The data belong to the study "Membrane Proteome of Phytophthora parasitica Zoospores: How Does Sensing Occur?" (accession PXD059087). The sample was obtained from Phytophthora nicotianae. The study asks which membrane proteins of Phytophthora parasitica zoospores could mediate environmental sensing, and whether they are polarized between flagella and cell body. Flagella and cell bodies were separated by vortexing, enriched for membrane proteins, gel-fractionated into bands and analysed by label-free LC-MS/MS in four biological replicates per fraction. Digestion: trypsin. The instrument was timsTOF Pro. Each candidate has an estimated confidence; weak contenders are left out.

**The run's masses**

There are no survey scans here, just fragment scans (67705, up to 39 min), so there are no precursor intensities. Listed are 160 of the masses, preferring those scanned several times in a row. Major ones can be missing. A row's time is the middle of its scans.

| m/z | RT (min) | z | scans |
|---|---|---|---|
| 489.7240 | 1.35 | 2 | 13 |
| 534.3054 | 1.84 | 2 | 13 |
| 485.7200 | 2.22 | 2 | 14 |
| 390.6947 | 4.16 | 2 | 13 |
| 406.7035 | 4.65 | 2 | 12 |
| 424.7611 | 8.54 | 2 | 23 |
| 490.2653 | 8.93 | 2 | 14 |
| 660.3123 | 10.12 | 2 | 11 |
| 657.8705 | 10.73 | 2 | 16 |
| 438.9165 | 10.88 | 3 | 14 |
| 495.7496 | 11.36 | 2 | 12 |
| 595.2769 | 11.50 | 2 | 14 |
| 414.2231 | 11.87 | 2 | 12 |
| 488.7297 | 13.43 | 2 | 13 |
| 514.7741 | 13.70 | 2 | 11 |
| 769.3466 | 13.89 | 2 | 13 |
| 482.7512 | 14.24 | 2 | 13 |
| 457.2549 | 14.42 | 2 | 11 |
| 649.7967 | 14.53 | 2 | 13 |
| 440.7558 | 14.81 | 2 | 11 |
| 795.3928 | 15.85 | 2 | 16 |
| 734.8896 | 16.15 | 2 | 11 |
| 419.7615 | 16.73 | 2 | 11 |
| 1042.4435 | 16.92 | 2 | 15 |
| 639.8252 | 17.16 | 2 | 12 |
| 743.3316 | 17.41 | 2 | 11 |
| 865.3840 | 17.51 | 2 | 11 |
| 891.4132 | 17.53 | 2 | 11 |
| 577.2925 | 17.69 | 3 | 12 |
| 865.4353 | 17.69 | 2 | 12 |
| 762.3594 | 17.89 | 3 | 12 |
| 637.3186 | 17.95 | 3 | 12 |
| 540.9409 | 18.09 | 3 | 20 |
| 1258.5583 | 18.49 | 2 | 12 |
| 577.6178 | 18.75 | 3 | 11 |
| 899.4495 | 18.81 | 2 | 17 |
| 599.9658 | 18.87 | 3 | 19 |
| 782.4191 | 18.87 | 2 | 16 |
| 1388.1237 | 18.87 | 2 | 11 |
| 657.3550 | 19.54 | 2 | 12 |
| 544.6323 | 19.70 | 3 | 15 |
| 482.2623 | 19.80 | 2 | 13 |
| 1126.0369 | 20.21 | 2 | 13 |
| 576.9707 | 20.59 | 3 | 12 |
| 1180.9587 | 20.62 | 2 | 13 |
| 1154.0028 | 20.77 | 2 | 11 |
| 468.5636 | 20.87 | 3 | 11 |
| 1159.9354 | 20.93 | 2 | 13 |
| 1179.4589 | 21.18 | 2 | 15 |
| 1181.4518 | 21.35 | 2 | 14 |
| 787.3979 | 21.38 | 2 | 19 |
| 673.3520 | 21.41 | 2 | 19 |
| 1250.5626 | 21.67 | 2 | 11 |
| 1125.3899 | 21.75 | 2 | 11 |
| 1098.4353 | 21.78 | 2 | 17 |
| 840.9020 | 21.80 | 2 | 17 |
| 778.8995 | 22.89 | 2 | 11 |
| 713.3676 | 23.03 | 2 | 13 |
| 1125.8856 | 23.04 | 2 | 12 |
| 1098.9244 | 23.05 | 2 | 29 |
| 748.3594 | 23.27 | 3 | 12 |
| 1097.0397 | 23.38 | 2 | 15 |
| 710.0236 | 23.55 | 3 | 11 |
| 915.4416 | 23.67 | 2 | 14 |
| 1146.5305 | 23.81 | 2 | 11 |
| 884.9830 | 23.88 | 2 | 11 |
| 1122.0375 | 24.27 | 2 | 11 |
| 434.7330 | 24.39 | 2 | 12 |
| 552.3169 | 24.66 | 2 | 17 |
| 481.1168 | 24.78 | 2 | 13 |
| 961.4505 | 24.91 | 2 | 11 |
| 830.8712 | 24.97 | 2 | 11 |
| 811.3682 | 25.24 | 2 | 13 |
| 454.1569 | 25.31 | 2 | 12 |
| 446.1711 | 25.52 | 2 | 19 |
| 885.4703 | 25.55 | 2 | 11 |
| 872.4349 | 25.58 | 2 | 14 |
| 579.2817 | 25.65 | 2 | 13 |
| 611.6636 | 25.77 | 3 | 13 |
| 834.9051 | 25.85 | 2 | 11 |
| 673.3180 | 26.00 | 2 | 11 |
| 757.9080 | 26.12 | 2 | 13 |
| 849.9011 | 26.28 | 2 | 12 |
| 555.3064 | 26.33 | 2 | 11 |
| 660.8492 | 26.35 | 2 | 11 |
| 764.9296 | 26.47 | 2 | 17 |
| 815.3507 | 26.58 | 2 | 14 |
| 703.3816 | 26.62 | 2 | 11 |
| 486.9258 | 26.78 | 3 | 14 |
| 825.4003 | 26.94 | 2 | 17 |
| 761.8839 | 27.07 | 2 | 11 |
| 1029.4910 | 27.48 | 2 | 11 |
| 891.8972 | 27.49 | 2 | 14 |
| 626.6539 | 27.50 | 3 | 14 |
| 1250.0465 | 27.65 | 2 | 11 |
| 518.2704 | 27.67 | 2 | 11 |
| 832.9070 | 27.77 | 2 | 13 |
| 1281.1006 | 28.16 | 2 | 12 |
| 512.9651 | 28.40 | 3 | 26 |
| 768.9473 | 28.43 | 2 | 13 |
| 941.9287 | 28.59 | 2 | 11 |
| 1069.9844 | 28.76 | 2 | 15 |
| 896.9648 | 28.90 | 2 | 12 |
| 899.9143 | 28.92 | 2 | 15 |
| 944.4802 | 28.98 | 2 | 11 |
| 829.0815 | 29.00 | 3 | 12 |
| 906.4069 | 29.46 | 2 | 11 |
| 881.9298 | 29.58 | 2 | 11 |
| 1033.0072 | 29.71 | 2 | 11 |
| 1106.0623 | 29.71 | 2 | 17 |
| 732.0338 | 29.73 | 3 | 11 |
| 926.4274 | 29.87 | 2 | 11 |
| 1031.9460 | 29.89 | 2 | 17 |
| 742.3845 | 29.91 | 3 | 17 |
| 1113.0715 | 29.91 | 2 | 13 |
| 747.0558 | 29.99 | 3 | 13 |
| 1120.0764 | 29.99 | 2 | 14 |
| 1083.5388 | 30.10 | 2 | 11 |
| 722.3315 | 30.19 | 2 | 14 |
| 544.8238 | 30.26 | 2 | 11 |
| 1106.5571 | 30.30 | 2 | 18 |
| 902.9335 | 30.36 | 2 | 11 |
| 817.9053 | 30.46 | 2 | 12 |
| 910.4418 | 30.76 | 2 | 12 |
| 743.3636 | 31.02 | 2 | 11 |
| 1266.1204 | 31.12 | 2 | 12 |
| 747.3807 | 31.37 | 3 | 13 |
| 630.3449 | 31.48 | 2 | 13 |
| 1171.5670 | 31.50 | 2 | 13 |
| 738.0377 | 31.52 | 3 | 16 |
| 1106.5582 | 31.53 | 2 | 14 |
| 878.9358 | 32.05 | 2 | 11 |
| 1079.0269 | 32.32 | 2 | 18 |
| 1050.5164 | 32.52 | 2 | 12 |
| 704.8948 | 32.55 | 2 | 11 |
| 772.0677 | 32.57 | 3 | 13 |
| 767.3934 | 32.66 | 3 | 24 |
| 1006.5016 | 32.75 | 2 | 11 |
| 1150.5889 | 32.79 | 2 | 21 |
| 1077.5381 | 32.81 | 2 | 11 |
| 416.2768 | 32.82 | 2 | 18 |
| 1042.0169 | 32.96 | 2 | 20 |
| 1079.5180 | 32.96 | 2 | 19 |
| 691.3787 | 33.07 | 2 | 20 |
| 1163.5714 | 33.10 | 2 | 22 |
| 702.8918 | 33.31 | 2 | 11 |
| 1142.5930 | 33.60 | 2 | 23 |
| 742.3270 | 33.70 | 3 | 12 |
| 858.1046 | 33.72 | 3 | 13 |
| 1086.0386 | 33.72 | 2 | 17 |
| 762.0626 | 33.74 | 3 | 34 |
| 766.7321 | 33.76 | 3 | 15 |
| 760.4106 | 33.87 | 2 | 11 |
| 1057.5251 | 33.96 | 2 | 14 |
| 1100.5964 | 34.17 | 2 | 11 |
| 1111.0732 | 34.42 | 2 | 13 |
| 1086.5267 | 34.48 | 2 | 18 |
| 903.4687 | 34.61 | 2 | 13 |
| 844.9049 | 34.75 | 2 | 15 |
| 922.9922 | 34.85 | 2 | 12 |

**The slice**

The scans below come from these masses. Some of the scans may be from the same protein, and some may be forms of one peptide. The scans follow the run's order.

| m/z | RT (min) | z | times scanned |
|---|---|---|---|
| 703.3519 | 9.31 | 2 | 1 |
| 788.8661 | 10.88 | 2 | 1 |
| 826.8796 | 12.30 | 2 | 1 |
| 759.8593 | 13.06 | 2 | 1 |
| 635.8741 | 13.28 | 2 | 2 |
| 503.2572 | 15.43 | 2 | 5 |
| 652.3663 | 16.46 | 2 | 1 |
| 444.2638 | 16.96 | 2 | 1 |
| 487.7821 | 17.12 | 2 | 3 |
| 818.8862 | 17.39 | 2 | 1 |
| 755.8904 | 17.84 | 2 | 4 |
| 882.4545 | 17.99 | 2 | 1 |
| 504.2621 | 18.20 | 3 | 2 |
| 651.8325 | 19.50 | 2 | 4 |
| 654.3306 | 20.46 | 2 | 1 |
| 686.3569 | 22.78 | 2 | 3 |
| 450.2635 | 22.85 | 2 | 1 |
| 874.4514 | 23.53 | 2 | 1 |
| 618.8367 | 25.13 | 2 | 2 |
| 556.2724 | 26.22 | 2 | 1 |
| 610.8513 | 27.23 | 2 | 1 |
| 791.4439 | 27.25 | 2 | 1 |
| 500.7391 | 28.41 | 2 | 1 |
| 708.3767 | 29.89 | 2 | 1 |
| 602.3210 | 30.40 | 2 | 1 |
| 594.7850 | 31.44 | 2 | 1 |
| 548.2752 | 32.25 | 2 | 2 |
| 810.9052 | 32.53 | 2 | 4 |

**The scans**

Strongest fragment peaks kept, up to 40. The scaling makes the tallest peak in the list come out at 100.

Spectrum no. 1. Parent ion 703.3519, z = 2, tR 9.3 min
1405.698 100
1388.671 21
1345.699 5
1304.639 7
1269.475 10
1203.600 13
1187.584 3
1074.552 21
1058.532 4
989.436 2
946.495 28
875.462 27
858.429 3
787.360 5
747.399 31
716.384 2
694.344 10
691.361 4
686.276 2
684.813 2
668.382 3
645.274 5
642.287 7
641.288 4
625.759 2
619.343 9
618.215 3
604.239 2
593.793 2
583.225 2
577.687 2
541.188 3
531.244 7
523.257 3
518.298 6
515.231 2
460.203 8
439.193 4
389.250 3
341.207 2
Ion assignments: 389.250: y3 | 518.298: y4 | 619.343: y5 | 747.399: y7 | 875.462: y8 | 946.495: y9 | 1074.552: y10 | 1203.600: y11 | 1304.639: y12 | 460.203: b4 | 531.244: b5 | 787.360: b8 | 858.429: y8-NH3 | 593.793: y11-NH3(2+) | 641.288: b6-H2O | 694.344: p-H2O(2+) | 1405.698: p
Assignment: TTEQAQGATELTR 99%
Source protein: Uncharacterized protein (AM588_10011523, A0A0W8DQ27)

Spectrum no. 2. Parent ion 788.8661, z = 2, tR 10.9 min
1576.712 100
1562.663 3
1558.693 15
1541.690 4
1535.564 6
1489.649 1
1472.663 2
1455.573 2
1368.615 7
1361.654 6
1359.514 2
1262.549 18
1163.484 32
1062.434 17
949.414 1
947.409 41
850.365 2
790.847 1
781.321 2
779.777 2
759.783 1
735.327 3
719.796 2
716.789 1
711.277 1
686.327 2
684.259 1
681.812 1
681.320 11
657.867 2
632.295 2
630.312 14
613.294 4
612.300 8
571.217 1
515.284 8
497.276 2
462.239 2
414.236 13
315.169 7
Ion assignments: 462.239: y4 | 735.327: y7 | 850.365: y8 | 947.409: y9 | 1062.434: y10 | 1163.484: y11 | 1262.549: y12 | 681.320: y13(2+) | 315.169: b3 | 414.236: b4 | 515.284: b5 | 630.312: b6 | 1472.663: y14-NH3 | 497.276: b5-H2O | 612.300: b6-H2O | 613.294: b6-NH3 | 1576.712: p
Assignment: SQVVTDPDGSEDTAR 99%
Source protein: Uncharacterized protein (L914_08906, W2J294)

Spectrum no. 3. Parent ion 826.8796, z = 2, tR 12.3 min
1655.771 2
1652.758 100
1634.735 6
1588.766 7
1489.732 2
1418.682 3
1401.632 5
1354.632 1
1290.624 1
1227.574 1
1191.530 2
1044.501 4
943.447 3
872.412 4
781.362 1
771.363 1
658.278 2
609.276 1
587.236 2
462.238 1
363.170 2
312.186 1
Ion assignments: 587.236: y4 | 658.278: y5 | 771.363: y6 | 872.412: y7 | 943.447: y8 | 1044.501: y9 | 1191.530: y10 | 363.170: b3 | 462.238: b4 | 609.276: b5 | 781.362: b7 | 1401.632: y12-NH3 | 1652.758: p
Assignment: YAQVM[+15.9949]TATLAC[+57.0215]DHR 99%
Source protein: Acetyltransferase component of pyruvate dehydrogenase complex (L914_12583, W2MZ75)

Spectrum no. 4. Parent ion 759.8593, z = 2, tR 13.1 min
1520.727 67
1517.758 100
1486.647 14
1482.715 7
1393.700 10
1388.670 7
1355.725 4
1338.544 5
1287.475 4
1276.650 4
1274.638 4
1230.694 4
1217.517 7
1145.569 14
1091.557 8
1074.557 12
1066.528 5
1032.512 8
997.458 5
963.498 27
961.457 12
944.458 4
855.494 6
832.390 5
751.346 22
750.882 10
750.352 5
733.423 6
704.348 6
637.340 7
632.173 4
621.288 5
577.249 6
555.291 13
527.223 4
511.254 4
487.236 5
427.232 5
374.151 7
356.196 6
Ion assignments: no ion series assigned
Assignment: no peptide assigned

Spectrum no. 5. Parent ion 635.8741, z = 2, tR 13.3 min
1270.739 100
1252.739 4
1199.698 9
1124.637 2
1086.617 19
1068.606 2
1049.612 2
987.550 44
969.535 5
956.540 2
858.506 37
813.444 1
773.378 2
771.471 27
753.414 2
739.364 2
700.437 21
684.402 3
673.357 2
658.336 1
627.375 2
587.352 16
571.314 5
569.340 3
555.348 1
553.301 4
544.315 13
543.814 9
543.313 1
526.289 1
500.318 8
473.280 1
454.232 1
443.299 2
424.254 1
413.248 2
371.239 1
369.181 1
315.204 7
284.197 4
Ion assignments: 315.204: y3 | 443.299: y4 | 500.318: y5 | 587.352: y6 | 700.437: y7 | 771.471: y8 | 858.506: y9 | 987.550: y10 | 1086.617: y11 | 543.814: y11(2+) | 1199.698: y12 | 284.197: b3 | 571.314: b6 | 684.402: b7 | 956.540: b10 | 1124.637: b12 | 569.340: y6-H2O | 969.535: y10-H2O | 1068.606: y11-H2O | 553.301: b6-H2O | 753.414: b8-H2O | 543.313: a6 | 1270.739: p
Assignment: ALVESALSGKPAK 99%
Source protein: ABC transporter domain-containing protein (L914_02444, W2P1S9)

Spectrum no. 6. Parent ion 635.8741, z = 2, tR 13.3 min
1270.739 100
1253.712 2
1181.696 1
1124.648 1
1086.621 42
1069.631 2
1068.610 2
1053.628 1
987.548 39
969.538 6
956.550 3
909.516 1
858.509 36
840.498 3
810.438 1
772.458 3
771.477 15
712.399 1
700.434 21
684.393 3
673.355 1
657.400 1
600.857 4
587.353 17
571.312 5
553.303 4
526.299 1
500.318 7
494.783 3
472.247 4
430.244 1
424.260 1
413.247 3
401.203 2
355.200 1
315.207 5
The same precursor as scan 5 and at about the same time. Recurring here: scan 5's y3, y5, y6, y7, y8, y9, y10 and y11.
Ion assignments: 315.207: y3 | 500.318: y5 | 587.353: y6 | 700.434: y7 | 771.477: y8 | 858.509: y9 | 987.548: y10 | 1086.621: y11 | 413.247: b4 | 571.312: b6 | 684.393: b7 | 956.550: b10 | 1124.648: b12 | 840.498: y9-H2O | 969.538: y10-H2O | 1068.610: y11-H2O | 1181.696: y12-H2O | 553.303: b6-H2O | 810.438: b9-H2O | 1270.739: p | 401.203: internal-ESAL
Assignment: ALVESALSGKPAK 99%
Source protein: ABC transporter domain-containing protein (L914_02444, W2P1S9)

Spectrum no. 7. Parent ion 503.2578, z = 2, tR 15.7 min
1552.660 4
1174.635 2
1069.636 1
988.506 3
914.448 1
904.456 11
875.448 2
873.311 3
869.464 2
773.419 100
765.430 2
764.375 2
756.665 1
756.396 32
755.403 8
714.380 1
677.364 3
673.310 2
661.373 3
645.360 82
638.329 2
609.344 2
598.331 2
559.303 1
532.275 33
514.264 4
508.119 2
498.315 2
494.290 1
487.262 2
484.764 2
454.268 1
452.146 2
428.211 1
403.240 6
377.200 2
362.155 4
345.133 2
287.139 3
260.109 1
Ion assignments: 532.275: y4 | 645.360: y5 | 773.419: y6 | 904.456: y7 | 287.139: y2-NH3 | 514.264: y4-H2O | 755.403: y6-H2O | 756.396: y6-NH3
Assignment: TMQLEVER 99%
Source protein: Uncharacterized protein (AM588_10011523, A0A0W8DQ27)

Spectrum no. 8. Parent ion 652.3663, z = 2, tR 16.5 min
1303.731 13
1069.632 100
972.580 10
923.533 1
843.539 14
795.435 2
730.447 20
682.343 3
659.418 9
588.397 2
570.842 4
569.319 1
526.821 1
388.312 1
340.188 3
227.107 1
Ion assignments: 659.418: y6 | 730.447: y7 | 843.539: y8 | 972.580: y9 | 1069.632: y10 | 570.842: y11(2+) | 1303.731: p | 227.107: internal-PE | 340.188: internal-PEI
Assignment: YAPEIAAEAIKK 99%
Source protein: MI domain-containing protein (L914_07044, W2NID7)

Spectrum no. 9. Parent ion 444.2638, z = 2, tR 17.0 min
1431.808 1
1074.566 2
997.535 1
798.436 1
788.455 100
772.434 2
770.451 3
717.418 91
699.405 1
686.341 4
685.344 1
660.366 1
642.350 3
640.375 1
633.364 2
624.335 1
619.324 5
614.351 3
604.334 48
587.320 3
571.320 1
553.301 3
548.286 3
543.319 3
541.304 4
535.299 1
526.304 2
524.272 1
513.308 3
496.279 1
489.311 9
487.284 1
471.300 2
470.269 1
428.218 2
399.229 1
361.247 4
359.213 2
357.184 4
Ion assignments: 361.247: y3 | 489.311: y4 | 604.334: y5 | 717.418: y6 | 359.213: y6(2+) | 788.455: y7 | 399.229: b4 | 640.375: b6 | 471.300: y4-H2O | 699.405: y6-H2O | 770.451: y7-H2O | 428.218: internal-AIDQ
Assignment: VAIDQLTK 99%
Source protein: MI domain-containing protein (L914_07044, W2NID7)

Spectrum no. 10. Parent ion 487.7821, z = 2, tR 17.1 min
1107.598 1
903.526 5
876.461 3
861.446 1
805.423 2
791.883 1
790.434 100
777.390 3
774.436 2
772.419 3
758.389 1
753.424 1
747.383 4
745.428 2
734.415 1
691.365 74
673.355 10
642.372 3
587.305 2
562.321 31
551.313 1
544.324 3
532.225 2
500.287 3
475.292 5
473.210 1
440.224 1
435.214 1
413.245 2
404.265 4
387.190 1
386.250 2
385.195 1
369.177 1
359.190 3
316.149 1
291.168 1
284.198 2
Against scan 5, this peptide measures about 296.18 Da lighter. Shared peaks include that scan's b3. Moved by the same mass: that scan's y6 to 291.168 (y3 here), y8 to 475.292 (y5 here), y9 to 562.321 (y6 here), y10 to 691.365 (y7 here), y11 to 790.434 (y8 here).
Ion assignments: 291.168: y3 | 475.292: y5 | 562.321: y6 | 691.365: y7 | 790.434: y8 | 903.526: y9 | 284.198: b3 | 413.245: b4 | 673.355: y7-H2O | 772.419: y8-H2O | 753.424: b8-H2O | 387.190: internal-VESA
Assignment: ALVESALSGK 99%
Source protein: ABC transporter domain-containing protein (L914_02444, W2P1S9)

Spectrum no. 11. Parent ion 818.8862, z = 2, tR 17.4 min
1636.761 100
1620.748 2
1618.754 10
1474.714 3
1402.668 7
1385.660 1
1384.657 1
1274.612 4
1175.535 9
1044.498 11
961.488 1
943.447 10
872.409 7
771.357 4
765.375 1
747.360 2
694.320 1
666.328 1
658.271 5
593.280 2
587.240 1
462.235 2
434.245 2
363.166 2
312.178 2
Against scan 3, this peptide measures about 15.99 Da lighter. Recurring here: that scan's b3, b4, y4, y5, y6, y7, y8 and y9. Moved by the same mass: that scan's b5 to 593.280, b7 to 765.375, y10 to 1175.535.
Ion assignments: 312.178: y2 | 587.240: y4 | 658.271: y5 | 771.357: y6 | 872.409: y7 | 943.447: y8 | 1044.498: y9 | 1175.535: y10 | 1274.612: y11 | 1402.668: y12 | 363.166: b3 | 462.235: b4 | 593.280: b5 | 694.320: b6 | 765.375: b7 | 1384.657: y12-H2O | 1385.660: y12-NH3 | 747.360: b7-H2O | 961.488: b9-H2O | 434.245: a4 | 666.328: a6 | 1636.761: p
Assignment: YAQVMTATLAC[+57.0215]DHR 99%
Source protein: Acetyltransferase component of pyruvate dehydrogenase complex (L914_12583, W2MZ75)

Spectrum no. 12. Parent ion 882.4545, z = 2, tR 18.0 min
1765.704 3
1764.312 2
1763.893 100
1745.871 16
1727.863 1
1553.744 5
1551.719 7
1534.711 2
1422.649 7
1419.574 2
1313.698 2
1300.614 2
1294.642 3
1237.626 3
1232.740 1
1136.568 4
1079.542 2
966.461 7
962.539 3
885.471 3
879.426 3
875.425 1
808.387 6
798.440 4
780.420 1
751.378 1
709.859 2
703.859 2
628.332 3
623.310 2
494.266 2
Ion assignments: 494.266: y4 | 623.310: y5 | 751.378: y6 | 808.387: y7 | 879.426: y8 | 966.461: y9 | 1079.542: y10 | 1136.568: y11 | 1237.626: y12 | 1294.642: y13 | 628.332: b6 | 798.440: b8 | 885.471: b9 | 1534.711: y15-NH3 | 780.420: b8-H2O | 1763.893: p
Assignment: LVEQGTGLSAGQESM[+15.9949]LK 99%
Source protein: Uncharacterized protein (AM588_10011523, A0A0W8DQ27)

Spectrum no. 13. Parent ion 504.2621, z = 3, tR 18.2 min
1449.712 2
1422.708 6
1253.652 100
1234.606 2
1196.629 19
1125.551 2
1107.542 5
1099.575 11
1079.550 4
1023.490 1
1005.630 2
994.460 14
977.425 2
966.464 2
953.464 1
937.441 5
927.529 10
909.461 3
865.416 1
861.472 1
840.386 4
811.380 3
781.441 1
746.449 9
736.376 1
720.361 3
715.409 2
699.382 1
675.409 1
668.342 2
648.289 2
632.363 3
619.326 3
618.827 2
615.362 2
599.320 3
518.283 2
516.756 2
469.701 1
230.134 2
Ion assignments: 518.283: y4 | 927.529: y8 | 1099.575: y10 | 1196.629: y11 | 1253.652: y12 | 1422.708: y13-NH3
Assignment: AWGPGDGRPVEELK 90%
Source protein: MI domain-containing protein (L914_07044, W2NID7)

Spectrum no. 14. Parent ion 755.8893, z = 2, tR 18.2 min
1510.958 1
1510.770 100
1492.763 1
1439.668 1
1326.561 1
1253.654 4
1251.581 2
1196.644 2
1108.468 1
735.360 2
Ion assignments: 1196.644: y11 | 1253.654: y12 | 1251.581: b12 | 1510.770: p
Assignment: AWGPGDGRPVEELK 60%
Source protein: MI domain-containing protein (L914_07044, W2NID7), if the peptide is right

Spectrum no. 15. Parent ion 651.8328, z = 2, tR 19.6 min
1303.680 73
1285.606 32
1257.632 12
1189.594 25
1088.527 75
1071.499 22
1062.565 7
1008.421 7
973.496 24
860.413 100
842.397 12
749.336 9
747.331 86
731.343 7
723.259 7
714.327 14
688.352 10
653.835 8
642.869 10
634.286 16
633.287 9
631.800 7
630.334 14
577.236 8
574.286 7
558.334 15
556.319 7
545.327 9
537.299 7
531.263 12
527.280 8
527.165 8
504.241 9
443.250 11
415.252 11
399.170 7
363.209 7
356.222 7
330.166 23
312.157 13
Ion assignments: 504.241: y4 | 633.287: y5 | 747.331: y6 | 860.413: y7 | 973.496: y8 | 1088.527: y9 | 330.166: b3 | 443.250: b4 | 842.397: y7-H2O | 1071.499: y9-NH3 | 312.157: b3-H2O
Assignment: LTDLLNEQNDK 99%
Source protein: Uncharacterized protein (AM588_10011523, A0A0W8DQ27)

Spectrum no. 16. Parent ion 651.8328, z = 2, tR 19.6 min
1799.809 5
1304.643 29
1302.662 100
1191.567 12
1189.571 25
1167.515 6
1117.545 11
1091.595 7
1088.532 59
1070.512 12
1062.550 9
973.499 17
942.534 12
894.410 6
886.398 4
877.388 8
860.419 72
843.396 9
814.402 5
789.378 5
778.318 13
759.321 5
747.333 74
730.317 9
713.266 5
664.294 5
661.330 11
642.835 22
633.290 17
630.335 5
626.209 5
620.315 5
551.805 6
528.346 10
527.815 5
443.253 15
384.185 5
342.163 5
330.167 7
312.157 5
Same precursor as scan 15 and at about the same time. Shared peaks include scan 15's b3, b4, y5, y6, y7, y8 and y9.
Ion assignments: 633.290: y5 | 747.333: y6 | 860.419: y7 | 973.499: y8 | 1088.532: y9 | 1189.571: y10 | 330.167: b3 | 443.253: b4 | 843.396: y7-NH3 | 1070.512: y9-H2O | 312.157: b3-H2O | 642.835: p-H2O(2+) | 1302.662: p
Assignment: LTDLLNEQNDK 99%
Source protein: Uncharacterized protein (AM588_10011523, A0A0W8DQ27)

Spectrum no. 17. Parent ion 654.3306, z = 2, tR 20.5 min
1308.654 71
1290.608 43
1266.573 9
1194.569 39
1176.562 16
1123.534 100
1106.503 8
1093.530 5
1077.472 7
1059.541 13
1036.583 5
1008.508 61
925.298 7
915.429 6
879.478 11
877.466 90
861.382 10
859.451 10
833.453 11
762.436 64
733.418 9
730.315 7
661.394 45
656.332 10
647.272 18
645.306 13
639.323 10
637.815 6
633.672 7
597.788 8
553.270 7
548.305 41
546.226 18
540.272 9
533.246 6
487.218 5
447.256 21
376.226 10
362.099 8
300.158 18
Ion assignments: 376.226: y3 | 447.256: y4 | 548.305: y5 | 661.394: y6 | 762.436: y7 | 877.466: y8 | 1008.508: y9 | 1123.534: y10 | 1194.569: y11 | 597.788: y11(2+) | 300.158: b3 | 546.226: b5 | 647.272: b6 | 859.451: y8-H2O | 1106.503: y10-NH3 | 553.270: y10-H2O(2+) | 1176.562: y11-H2O
Assignment: LADMDTLTATQK 99%
Source protein: Uncharacterized protein (AM588_10011523, A0A0W8DQ27)

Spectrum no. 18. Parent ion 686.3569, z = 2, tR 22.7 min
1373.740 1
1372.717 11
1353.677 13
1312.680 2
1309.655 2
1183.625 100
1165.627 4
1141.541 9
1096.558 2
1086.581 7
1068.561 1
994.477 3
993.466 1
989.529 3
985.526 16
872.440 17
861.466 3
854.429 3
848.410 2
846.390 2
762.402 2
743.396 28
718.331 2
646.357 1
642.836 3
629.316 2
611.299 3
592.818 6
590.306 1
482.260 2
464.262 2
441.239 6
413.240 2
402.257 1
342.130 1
Ion assignments: 743.396: y7 | 872.440: y8 | 985.526: y9 | 1086.581: y10 | 1183.625: y11 | 642.836: y12(2+) | 629.316: b6 | 854.429: y8-H2O | 1068.561: y10-H2O | 482.260: b5-H2O | 342.130: internal-EPD | 413.240: internal-TPTL | 441.239: internal-PTLE
Assignment: STPTLEPDELAAK 99%
Source protein: MI domain-containing protein (L914_07044, W2NID7)

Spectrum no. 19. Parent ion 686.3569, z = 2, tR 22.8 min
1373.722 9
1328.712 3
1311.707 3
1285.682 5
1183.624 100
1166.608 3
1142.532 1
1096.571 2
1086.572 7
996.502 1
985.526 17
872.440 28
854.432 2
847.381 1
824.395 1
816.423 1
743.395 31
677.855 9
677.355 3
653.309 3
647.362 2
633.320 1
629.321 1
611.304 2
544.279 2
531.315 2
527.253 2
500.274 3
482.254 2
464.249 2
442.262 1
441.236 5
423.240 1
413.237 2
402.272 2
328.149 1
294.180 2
Same precursor as scan 18 and at about the same time. The peaks in common include scan 18's b6, y7, y8, y9, y10 and y11.
Ion assignments: 402.272: y4 | 531.315: y5 | 743.395: y7 | 872.440: y8 | 985.526: y9 | 1086.572: y10 | 1183.624: y11 | 500.274: b5 | 629.321: b6 | 854.432: y8-H2O | 1166.608: y11-NH3 | 611.304: b6-H2O | 677.355: p-H2O(2+) | 441.236: internal-PTLE
Assignment: STPTLEPDELAAK 99%
Source protein: MI domain-containing protein (L914_07044, W2NID7)

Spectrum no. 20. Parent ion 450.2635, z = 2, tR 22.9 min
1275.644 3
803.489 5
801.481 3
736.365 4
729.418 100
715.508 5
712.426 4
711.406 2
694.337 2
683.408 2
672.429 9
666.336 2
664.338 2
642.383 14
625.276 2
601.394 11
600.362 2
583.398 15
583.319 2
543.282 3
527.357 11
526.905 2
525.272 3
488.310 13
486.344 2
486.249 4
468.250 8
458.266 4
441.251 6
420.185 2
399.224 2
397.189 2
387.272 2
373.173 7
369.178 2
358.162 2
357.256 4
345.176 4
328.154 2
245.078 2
Ion assignments: 357.256: y3 | 527.357: y5 | 642.383: y6 | 729.418: y7 | 373.173: b4 | 543.282: b6 | 711.406: y7-H2O | 525.272: b6-H2O | 345.176: a4 | 399.224: internal-DGIL
Assignment: GISDGILPK 99%
Source protein: MI domain-containing protein (L914_07044, W2NID7)

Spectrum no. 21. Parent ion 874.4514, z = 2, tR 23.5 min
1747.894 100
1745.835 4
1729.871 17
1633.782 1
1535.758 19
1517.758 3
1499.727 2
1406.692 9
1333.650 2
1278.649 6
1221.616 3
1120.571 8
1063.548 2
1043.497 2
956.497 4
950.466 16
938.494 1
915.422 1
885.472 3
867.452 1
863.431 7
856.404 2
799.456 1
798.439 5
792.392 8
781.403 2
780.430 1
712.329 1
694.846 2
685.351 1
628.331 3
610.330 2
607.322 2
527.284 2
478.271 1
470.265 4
Relative to scan 12, this peptide measures about 16.01 Da lighter. Shared peaks include that scan's b6, b8 and b9. Moved by the same mass: that scan's y4 to 478.271, y7 to 792.392, y8 to 863.431, y9 to 950.466, y10 to 1063.548.
Ion assignments: 478.271: y4 | 607.322: y5 | 792.392: y7 | 863.431: y8 | 950.466: y9 | 1063.548: y10 | 1120.571: y11 | 1221.616: y12 | 1278.649: y13 | 1406.692: y14 | 1535.758: y15 | 470.265: b4 | 527.284: b5 | 628.331: b6 | 685.351: b7 | 798.439: b8 | 885.472: b9 | 956.497: b10 | 694.846: y14-H2O(2+) | 780.430: b8-H2O | 781.403: b8-NH3 | 867.452: b9-H2O | 938.494: b10-H2O | 1747.894: p
Assignment: LVEQGTGLSAGQESMLK 99%
Source protein: Uncharacterized protein (AM588_10011523, A0A0W8DQ27)

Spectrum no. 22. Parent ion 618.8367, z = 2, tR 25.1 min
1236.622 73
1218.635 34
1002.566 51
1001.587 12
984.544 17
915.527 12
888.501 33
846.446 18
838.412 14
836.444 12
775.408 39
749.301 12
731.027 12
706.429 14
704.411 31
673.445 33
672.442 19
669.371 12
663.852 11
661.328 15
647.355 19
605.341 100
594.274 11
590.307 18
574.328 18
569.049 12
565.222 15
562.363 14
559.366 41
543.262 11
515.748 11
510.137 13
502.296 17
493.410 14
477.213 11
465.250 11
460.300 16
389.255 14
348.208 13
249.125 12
Ion assignments: 389.255: y3 | 559.366: y5 | 672.442: y6 | 915.527: y8 | 1002.566: y9 | 565.222: b5 | 984.544: y9-H2O
Assignment: AYSNEIVATLR 99%
Source protein: Lon protease homolog, mitochondrial (L917_19795, W2K385)

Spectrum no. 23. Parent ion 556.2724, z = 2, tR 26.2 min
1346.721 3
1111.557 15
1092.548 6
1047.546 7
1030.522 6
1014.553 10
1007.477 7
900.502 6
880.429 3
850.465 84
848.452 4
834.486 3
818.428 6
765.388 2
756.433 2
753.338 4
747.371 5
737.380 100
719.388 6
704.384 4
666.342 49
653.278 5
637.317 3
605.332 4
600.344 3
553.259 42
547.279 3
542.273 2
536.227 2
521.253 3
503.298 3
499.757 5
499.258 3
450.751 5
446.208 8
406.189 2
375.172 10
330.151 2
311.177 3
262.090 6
Ion assignments: 406.189: y3 | 553.259: y4 | 666.342: y5 | 737.380: y6 | 850.465: y7 | 499.258: y8(2+) | 262.090: b2 | 375.172: b3 | 446.208: b4 | 536.227: y4-NH3 | 542.273: b5-NH3
Assignment: NM[+15.9949]LAIFC[+57.0215]AR 99%
Source protein: MI domain-containing protein (L914_07044, W2NID7)

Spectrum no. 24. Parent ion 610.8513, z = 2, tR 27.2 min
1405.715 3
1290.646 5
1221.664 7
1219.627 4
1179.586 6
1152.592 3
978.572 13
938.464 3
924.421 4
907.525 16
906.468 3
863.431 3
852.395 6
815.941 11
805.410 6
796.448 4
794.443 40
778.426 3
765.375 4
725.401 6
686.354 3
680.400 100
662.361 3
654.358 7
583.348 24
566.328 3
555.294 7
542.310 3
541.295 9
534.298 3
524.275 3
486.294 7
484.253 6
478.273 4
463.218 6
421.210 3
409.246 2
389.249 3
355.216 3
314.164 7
Ion assignments: 486.294: y4 | 583.348: y5 | 680.400: y6 | 794.443: y7 | 907.525: y8 | 978.572: y9 | 541.295: b5 | 566.328: y5-NH3 | 409.246: b4-H2O | 524.275: b5-NH3 | 421.210: internal-PPPE | 534.298: internal-PPPEI
Assignment: ELALNPPPEIK 99%
Source protein: MI domain-containing protein (L914_07044, W2NID7)
Likely interfering peptide: AMLNIHEDIAAVAEAHK [z=3] - 484.253: y4 | 555.294: y5 | 654.358: y6 | 725.401: y7 | 924.421: b8 | 1179.586: b11 | 1290.646: y12

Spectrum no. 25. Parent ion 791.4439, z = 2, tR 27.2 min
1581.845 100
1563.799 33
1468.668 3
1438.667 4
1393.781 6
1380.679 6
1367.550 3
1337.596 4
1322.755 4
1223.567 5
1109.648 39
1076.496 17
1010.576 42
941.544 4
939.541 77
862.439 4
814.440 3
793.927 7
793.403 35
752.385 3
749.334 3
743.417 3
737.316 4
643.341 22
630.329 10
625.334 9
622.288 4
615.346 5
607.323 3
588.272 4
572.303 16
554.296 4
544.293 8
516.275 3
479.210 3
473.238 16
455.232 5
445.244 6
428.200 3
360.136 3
Ion assignments: 630.329: y5 | 743.417: y6 | 939.541: y8 | 1010.576: y9 | 1109.648: y10 | 1322.755: y13 | 1393.781: y14 | 473.238: b6 | 572.303: b7 | 643.341: b8 | 455.232: b6-H2O | 554.296: b7-H2O | 625.334: b8-H2O | 445.244: a6 | 615.346: a8
Assignment: TSAGGVVAPVLNQVNR 90%
Source protein: Acetyltransferase component of pyruvate dehydrogenase complex (L914_12583, W2MZ75)

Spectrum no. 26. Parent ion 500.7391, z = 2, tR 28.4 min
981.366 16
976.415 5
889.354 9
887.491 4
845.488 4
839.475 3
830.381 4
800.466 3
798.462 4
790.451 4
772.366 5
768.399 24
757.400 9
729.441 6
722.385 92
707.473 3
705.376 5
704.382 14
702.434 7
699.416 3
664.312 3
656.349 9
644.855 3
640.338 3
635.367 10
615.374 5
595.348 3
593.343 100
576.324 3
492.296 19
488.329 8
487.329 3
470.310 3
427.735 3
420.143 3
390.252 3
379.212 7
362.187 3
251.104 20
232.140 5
Ion assignments: 232.140: y2 | 379.212: y3 | 492.296: y4 | 593.343: y5 | 722.385: y6 | 362.187: y3-NH3 | 576.324: y5-NH3 | 704.382: y6-H2O | 251.104: a2
Assignment: DYETLFGR 99%
Source protein: Uncharacterized protein (AM588_10011523, A0A0W8DQ27)

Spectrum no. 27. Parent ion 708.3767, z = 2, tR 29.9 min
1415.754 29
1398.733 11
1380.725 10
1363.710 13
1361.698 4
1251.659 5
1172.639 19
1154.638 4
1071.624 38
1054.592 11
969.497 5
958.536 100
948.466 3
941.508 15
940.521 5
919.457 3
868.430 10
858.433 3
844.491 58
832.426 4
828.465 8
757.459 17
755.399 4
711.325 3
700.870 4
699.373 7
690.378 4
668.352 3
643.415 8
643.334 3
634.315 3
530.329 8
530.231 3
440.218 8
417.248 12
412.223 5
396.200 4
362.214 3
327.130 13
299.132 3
Ion assignments: 417.248: y3 | 530.329: y4 | 643.415: y5 | 757.459: y6 | 844.491: y7 | 958.536: y8 | 1071.624: y9 | 940.521: y8-H2O | 941.508: y8-NH3 | 1054.592: y9-NH3 | 327.130: b3-H2O | 440.218: b4-H2O | 699.373: p-H2O(2+) | 1415.754: p
Assignment: ENTLNSNLLEIR 99%

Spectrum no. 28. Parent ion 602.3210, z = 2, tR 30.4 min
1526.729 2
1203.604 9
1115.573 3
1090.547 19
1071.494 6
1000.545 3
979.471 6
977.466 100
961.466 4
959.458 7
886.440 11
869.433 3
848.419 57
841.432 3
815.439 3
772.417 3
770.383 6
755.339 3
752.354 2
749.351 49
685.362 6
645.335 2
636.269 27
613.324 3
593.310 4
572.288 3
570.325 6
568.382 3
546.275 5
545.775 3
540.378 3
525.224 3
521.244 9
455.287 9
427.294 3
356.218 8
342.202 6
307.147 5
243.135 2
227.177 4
Ion assignments: 307.147: y2 | 521.244: y4 | 636.269: y5 | 749.351: y6 | 848.419: y7 | 977.466: y8 | 1090.547: y9 | 545.775: y9(2+) | 227.177: b2 | 356.218: b3 | 455.287: b4 | 959.458: y8-H2O | 427.294: a4 | 593.310: p-H2O(2+) | 243.135: internal-LE | 342.202: internal-LEV
Assignment: ILEVLDDVC[+57.0215]K 99%
Source protein: Uncharacterized protein (AM588_10011523, A0A0W8DQ27)

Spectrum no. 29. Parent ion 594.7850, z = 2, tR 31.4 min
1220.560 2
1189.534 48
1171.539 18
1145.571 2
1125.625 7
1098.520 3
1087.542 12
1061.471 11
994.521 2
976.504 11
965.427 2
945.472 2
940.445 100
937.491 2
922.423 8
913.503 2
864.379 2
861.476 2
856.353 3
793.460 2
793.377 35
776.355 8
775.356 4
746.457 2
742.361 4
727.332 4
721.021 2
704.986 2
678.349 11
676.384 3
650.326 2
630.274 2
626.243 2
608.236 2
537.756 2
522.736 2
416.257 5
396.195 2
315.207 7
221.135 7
Ion assignments: 315.207: y3 | 416.257: y4 | 678.349: y6 | 793.377: y7 | 940.445: y8 | 396.195: b3 | 626.243: b5 | 775.356: y7-H2O | 776.355: y7-NH3 | 922.423: y8-H2O | 608.236: b5-H2O | 856.353: b7-H2O
Assignment: TFFDDFTPAK 99%
Source protein: Uncharacterized protein (AM588_10011523, A0A0W8DQ27)

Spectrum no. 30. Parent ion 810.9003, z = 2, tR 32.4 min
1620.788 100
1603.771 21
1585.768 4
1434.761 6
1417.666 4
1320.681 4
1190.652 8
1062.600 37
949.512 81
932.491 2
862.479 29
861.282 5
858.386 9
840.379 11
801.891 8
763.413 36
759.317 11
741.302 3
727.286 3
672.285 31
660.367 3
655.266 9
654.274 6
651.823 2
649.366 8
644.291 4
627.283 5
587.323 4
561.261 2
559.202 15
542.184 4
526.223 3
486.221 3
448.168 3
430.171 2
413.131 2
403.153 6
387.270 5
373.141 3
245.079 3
Ion assignments: 387.270: y3 | 649.366: y5 | 763.413: y6 | 862.479: y7 | 949.512: y8 | 1062.600: y9 | 1190.652: y10 | 559.202: b5 | 672.285: b6 | 759.317: b7 | 858.386: b8 | 932.491: y8-NH3 | 587.323: y10-NH3(2+) | 413.131: b4-H2O | 654.274: b6-H2O | 655.266: b6-NH3 | 741.302: b7-H2O | 840.379: b8-H2O | 644.291: a6 | 801.891: p-H2O(2+) | 1620.788: p | 245.079: internal-ED | 486.221: internal-DEQL
Assignment: GEDEQLSVNDFIVR 99%
Source protein: Acetyltransferase component of pyruvate dehydrogenase complex (L914_12583, W2MZ75)

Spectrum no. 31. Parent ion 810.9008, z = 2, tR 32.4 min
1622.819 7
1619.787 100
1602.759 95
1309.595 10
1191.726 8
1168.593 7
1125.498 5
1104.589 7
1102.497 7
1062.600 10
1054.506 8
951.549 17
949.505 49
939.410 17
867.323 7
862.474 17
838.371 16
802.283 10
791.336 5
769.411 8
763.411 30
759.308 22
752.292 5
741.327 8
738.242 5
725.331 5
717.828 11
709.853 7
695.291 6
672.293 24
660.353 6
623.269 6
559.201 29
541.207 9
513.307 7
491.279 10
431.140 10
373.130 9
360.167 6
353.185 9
The same precursor as scan 30 and at about the same time. Recurring here: that scan's b5, b6, b7, y6, y7, y8 and y9.
Ion assignments: 763.411: y6 | 862.474: y7 | 949.505: y8 | 1062.600: y9 | 660.353: y11(2+) | 431.140: b4 | 559.201: b5 | 672.293: b6 | 759.308: b7
Assignment: GEDEQLSVNDFIVR 90%
Source protein: Acetyltransferase component of pyruvate dehydrogenase complex (L914_12583, W2MZ75)

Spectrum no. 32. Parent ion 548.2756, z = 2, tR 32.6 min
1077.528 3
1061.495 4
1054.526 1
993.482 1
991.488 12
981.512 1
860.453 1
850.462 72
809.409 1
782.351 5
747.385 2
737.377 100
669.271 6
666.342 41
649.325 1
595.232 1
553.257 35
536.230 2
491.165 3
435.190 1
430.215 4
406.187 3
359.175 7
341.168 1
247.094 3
Compared with scan 23, this peptide measures about 15.99 Da lighter. Recurring here: that scan's y3, y4, y5, y6 and y7. Shifted by that mass: that scan's b3 to 359.175, b4 to 430.215.
Ion assignments: 406.187: y3 | 553.257: y4 | 666.342: y5 | 737.377: y6 | 850.462: y7 | 981.512: y8 | 359.175: b3 | 430.215: b4 | 536.230: y4-NH3 | 341.168: b3-H2O
Assignment: NMLAIFC[+57.0215]AR 99%
Source protein: MI domain-containing protein (L914_07044, W2NID7)

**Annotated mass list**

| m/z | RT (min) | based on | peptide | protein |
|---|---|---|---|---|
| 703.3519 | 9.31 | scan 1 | TTEQAQGATELTR | Uncharacterized protein (A0A0W8DQ27) |
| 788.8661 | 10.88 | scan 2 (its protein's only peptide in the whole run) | SQVVTDPDGSEDTAR | Uncharacterized protein (W2J294) (rests on one peptide) |
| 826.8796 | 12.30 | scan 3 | YAQVM[+15.9949]TATLAC[+57.0215]DHR | Acetyltransferase component of pyruvate dehydrogenase complex (W2MZ75) |
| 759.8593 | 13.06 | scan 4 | unknown | - |
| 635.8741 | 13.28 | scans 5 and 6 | ALVESALSGKPAK | ABC transporter domain-containing protein (W2P1S9) |
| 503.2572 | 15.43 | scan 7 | TMQLEVER | Uncharacterized protein (A0A0W8DQ27) |
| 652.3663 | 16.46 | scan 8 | YAPEIAAEAIKK | MI domain-containing protein (W2NID7) |
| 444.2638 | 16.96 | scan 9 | VAIDQLTK | MI domain-containing protein (W2NID7) |
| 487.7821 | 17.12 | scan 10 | ALVESALSGK | ABC transporter domain-containing protein (W2P1S9) |
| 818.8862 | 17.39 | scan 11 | YAQVMTATLAC[+57.0215]DHR | Acetyltransferase component of pyruvate dehydrogenase complex (W2MZ75) |
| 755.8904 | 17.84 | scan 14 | AWGPGDGRPVEELK (uncertain) | MI domain-containing protein (W2NID7), if the peptide is right |
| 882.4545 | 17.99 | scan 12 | LVEQGTGLSAGQESM[+15.9949]LK | Uncharacterized protein (A0A0W8DQ27) |
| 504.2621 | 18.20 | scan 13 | AWGPGDGRPVEELK | MI domain-containing protein (W2NID7) |
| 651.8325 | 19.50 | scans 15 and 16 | LTDLLNEQNDK | Uncharacterized protein (A0A0W8DQ27) |
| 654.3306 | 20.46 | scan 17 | LADMDTLTATQK | Uncharacterized protein (A0A0W8DQ27) |
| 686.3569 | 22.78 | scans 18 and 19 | STPTLEPDELAAK | MI domain-containing protein (W2NID7) |
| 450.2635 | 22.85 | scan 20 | GISDGILPK | MI domain-containing protein (W2NID7) |
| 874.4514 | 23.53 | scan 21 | LVEQGTGLSAGQESMLK | Uncharacterized protein (A0A0W8DQ27) |
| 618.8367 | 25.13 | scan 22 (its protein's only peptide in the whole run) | AYSNEIVATLR | Lon protease homolog, mitochondrial (W2K385) (rests on one peptide) |
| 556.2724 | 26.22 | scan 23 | NM[+15.9949]LAIFC[+57.0215]AR | MI domain-containing protein (W2NID7) |
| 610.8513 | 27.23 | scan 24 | ELALNPPPEIK | MI domain-containing protein (W2NID7) |
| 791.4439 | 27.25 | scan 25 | TSAGGVVAPVLNQVNR | Acetyltransferase component of pyruvate dehydrogenase complex (W2MZ75) |
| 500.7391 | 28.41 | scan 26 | DYETLFGR | Uncharacterized protein (A0A0W8DQ27) |
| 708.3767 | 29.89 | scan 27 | ENTLNSNLLEIR | - |
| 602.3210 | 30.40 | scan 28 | ILEVLDDVC[+57.0215]K | Uncharacterized protein (A0A0W8DQ27) |
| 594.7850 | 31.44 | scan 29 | TFFDDFTPAK | Uncharacterized protein (A0A0W8DQ27) |
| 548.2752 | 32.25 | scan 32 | NMLAIFC[+57.0215]AR | MI domain-containing protein (W2NID7) |
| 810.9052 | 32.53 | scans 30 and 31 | GEDEQLSVNDFIVR | Acetyltransferase component of pyruvate dehydrogenase complex (W2MZ75) |

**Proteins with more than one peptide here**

- Scans 1, 7, 12, 15, 16, 17, 21, 26, 28 and 29: 8 peptides of Uncharacterized protein (AM588_10011523, A0A0W8DQ27). These scans cover residues 151-167, 201-212, 254-266, 291-298, 302-320, 770-779 and 814-823 of its 1276 residues.
- Scans 3, 11, 25, 30 and 31: 3 peptides of Acetyltransferase component of pyruvate dehydrogenase complex (L914_12583, W2MZ75). These scans cover residues 298-311, 346-361 and 441-454 of its 480 residues.
- Scans 5, 6 and 10: 2 peptides of ABC transporter domain-containing protein (L914_02444, W2P1S9). These scans cover residues 198-210 of its 996 residues.
- Scans 8, 9, 13, 18, 19, 20, 23, 24 and 32: 7 peptides of MI domain-containing protein (L914_07044, W2NID7). These scans cover residues 103-126, 220-228, 248-259, 272-293 and 390-398 of its 408 residues. Scan 14 may belong here too.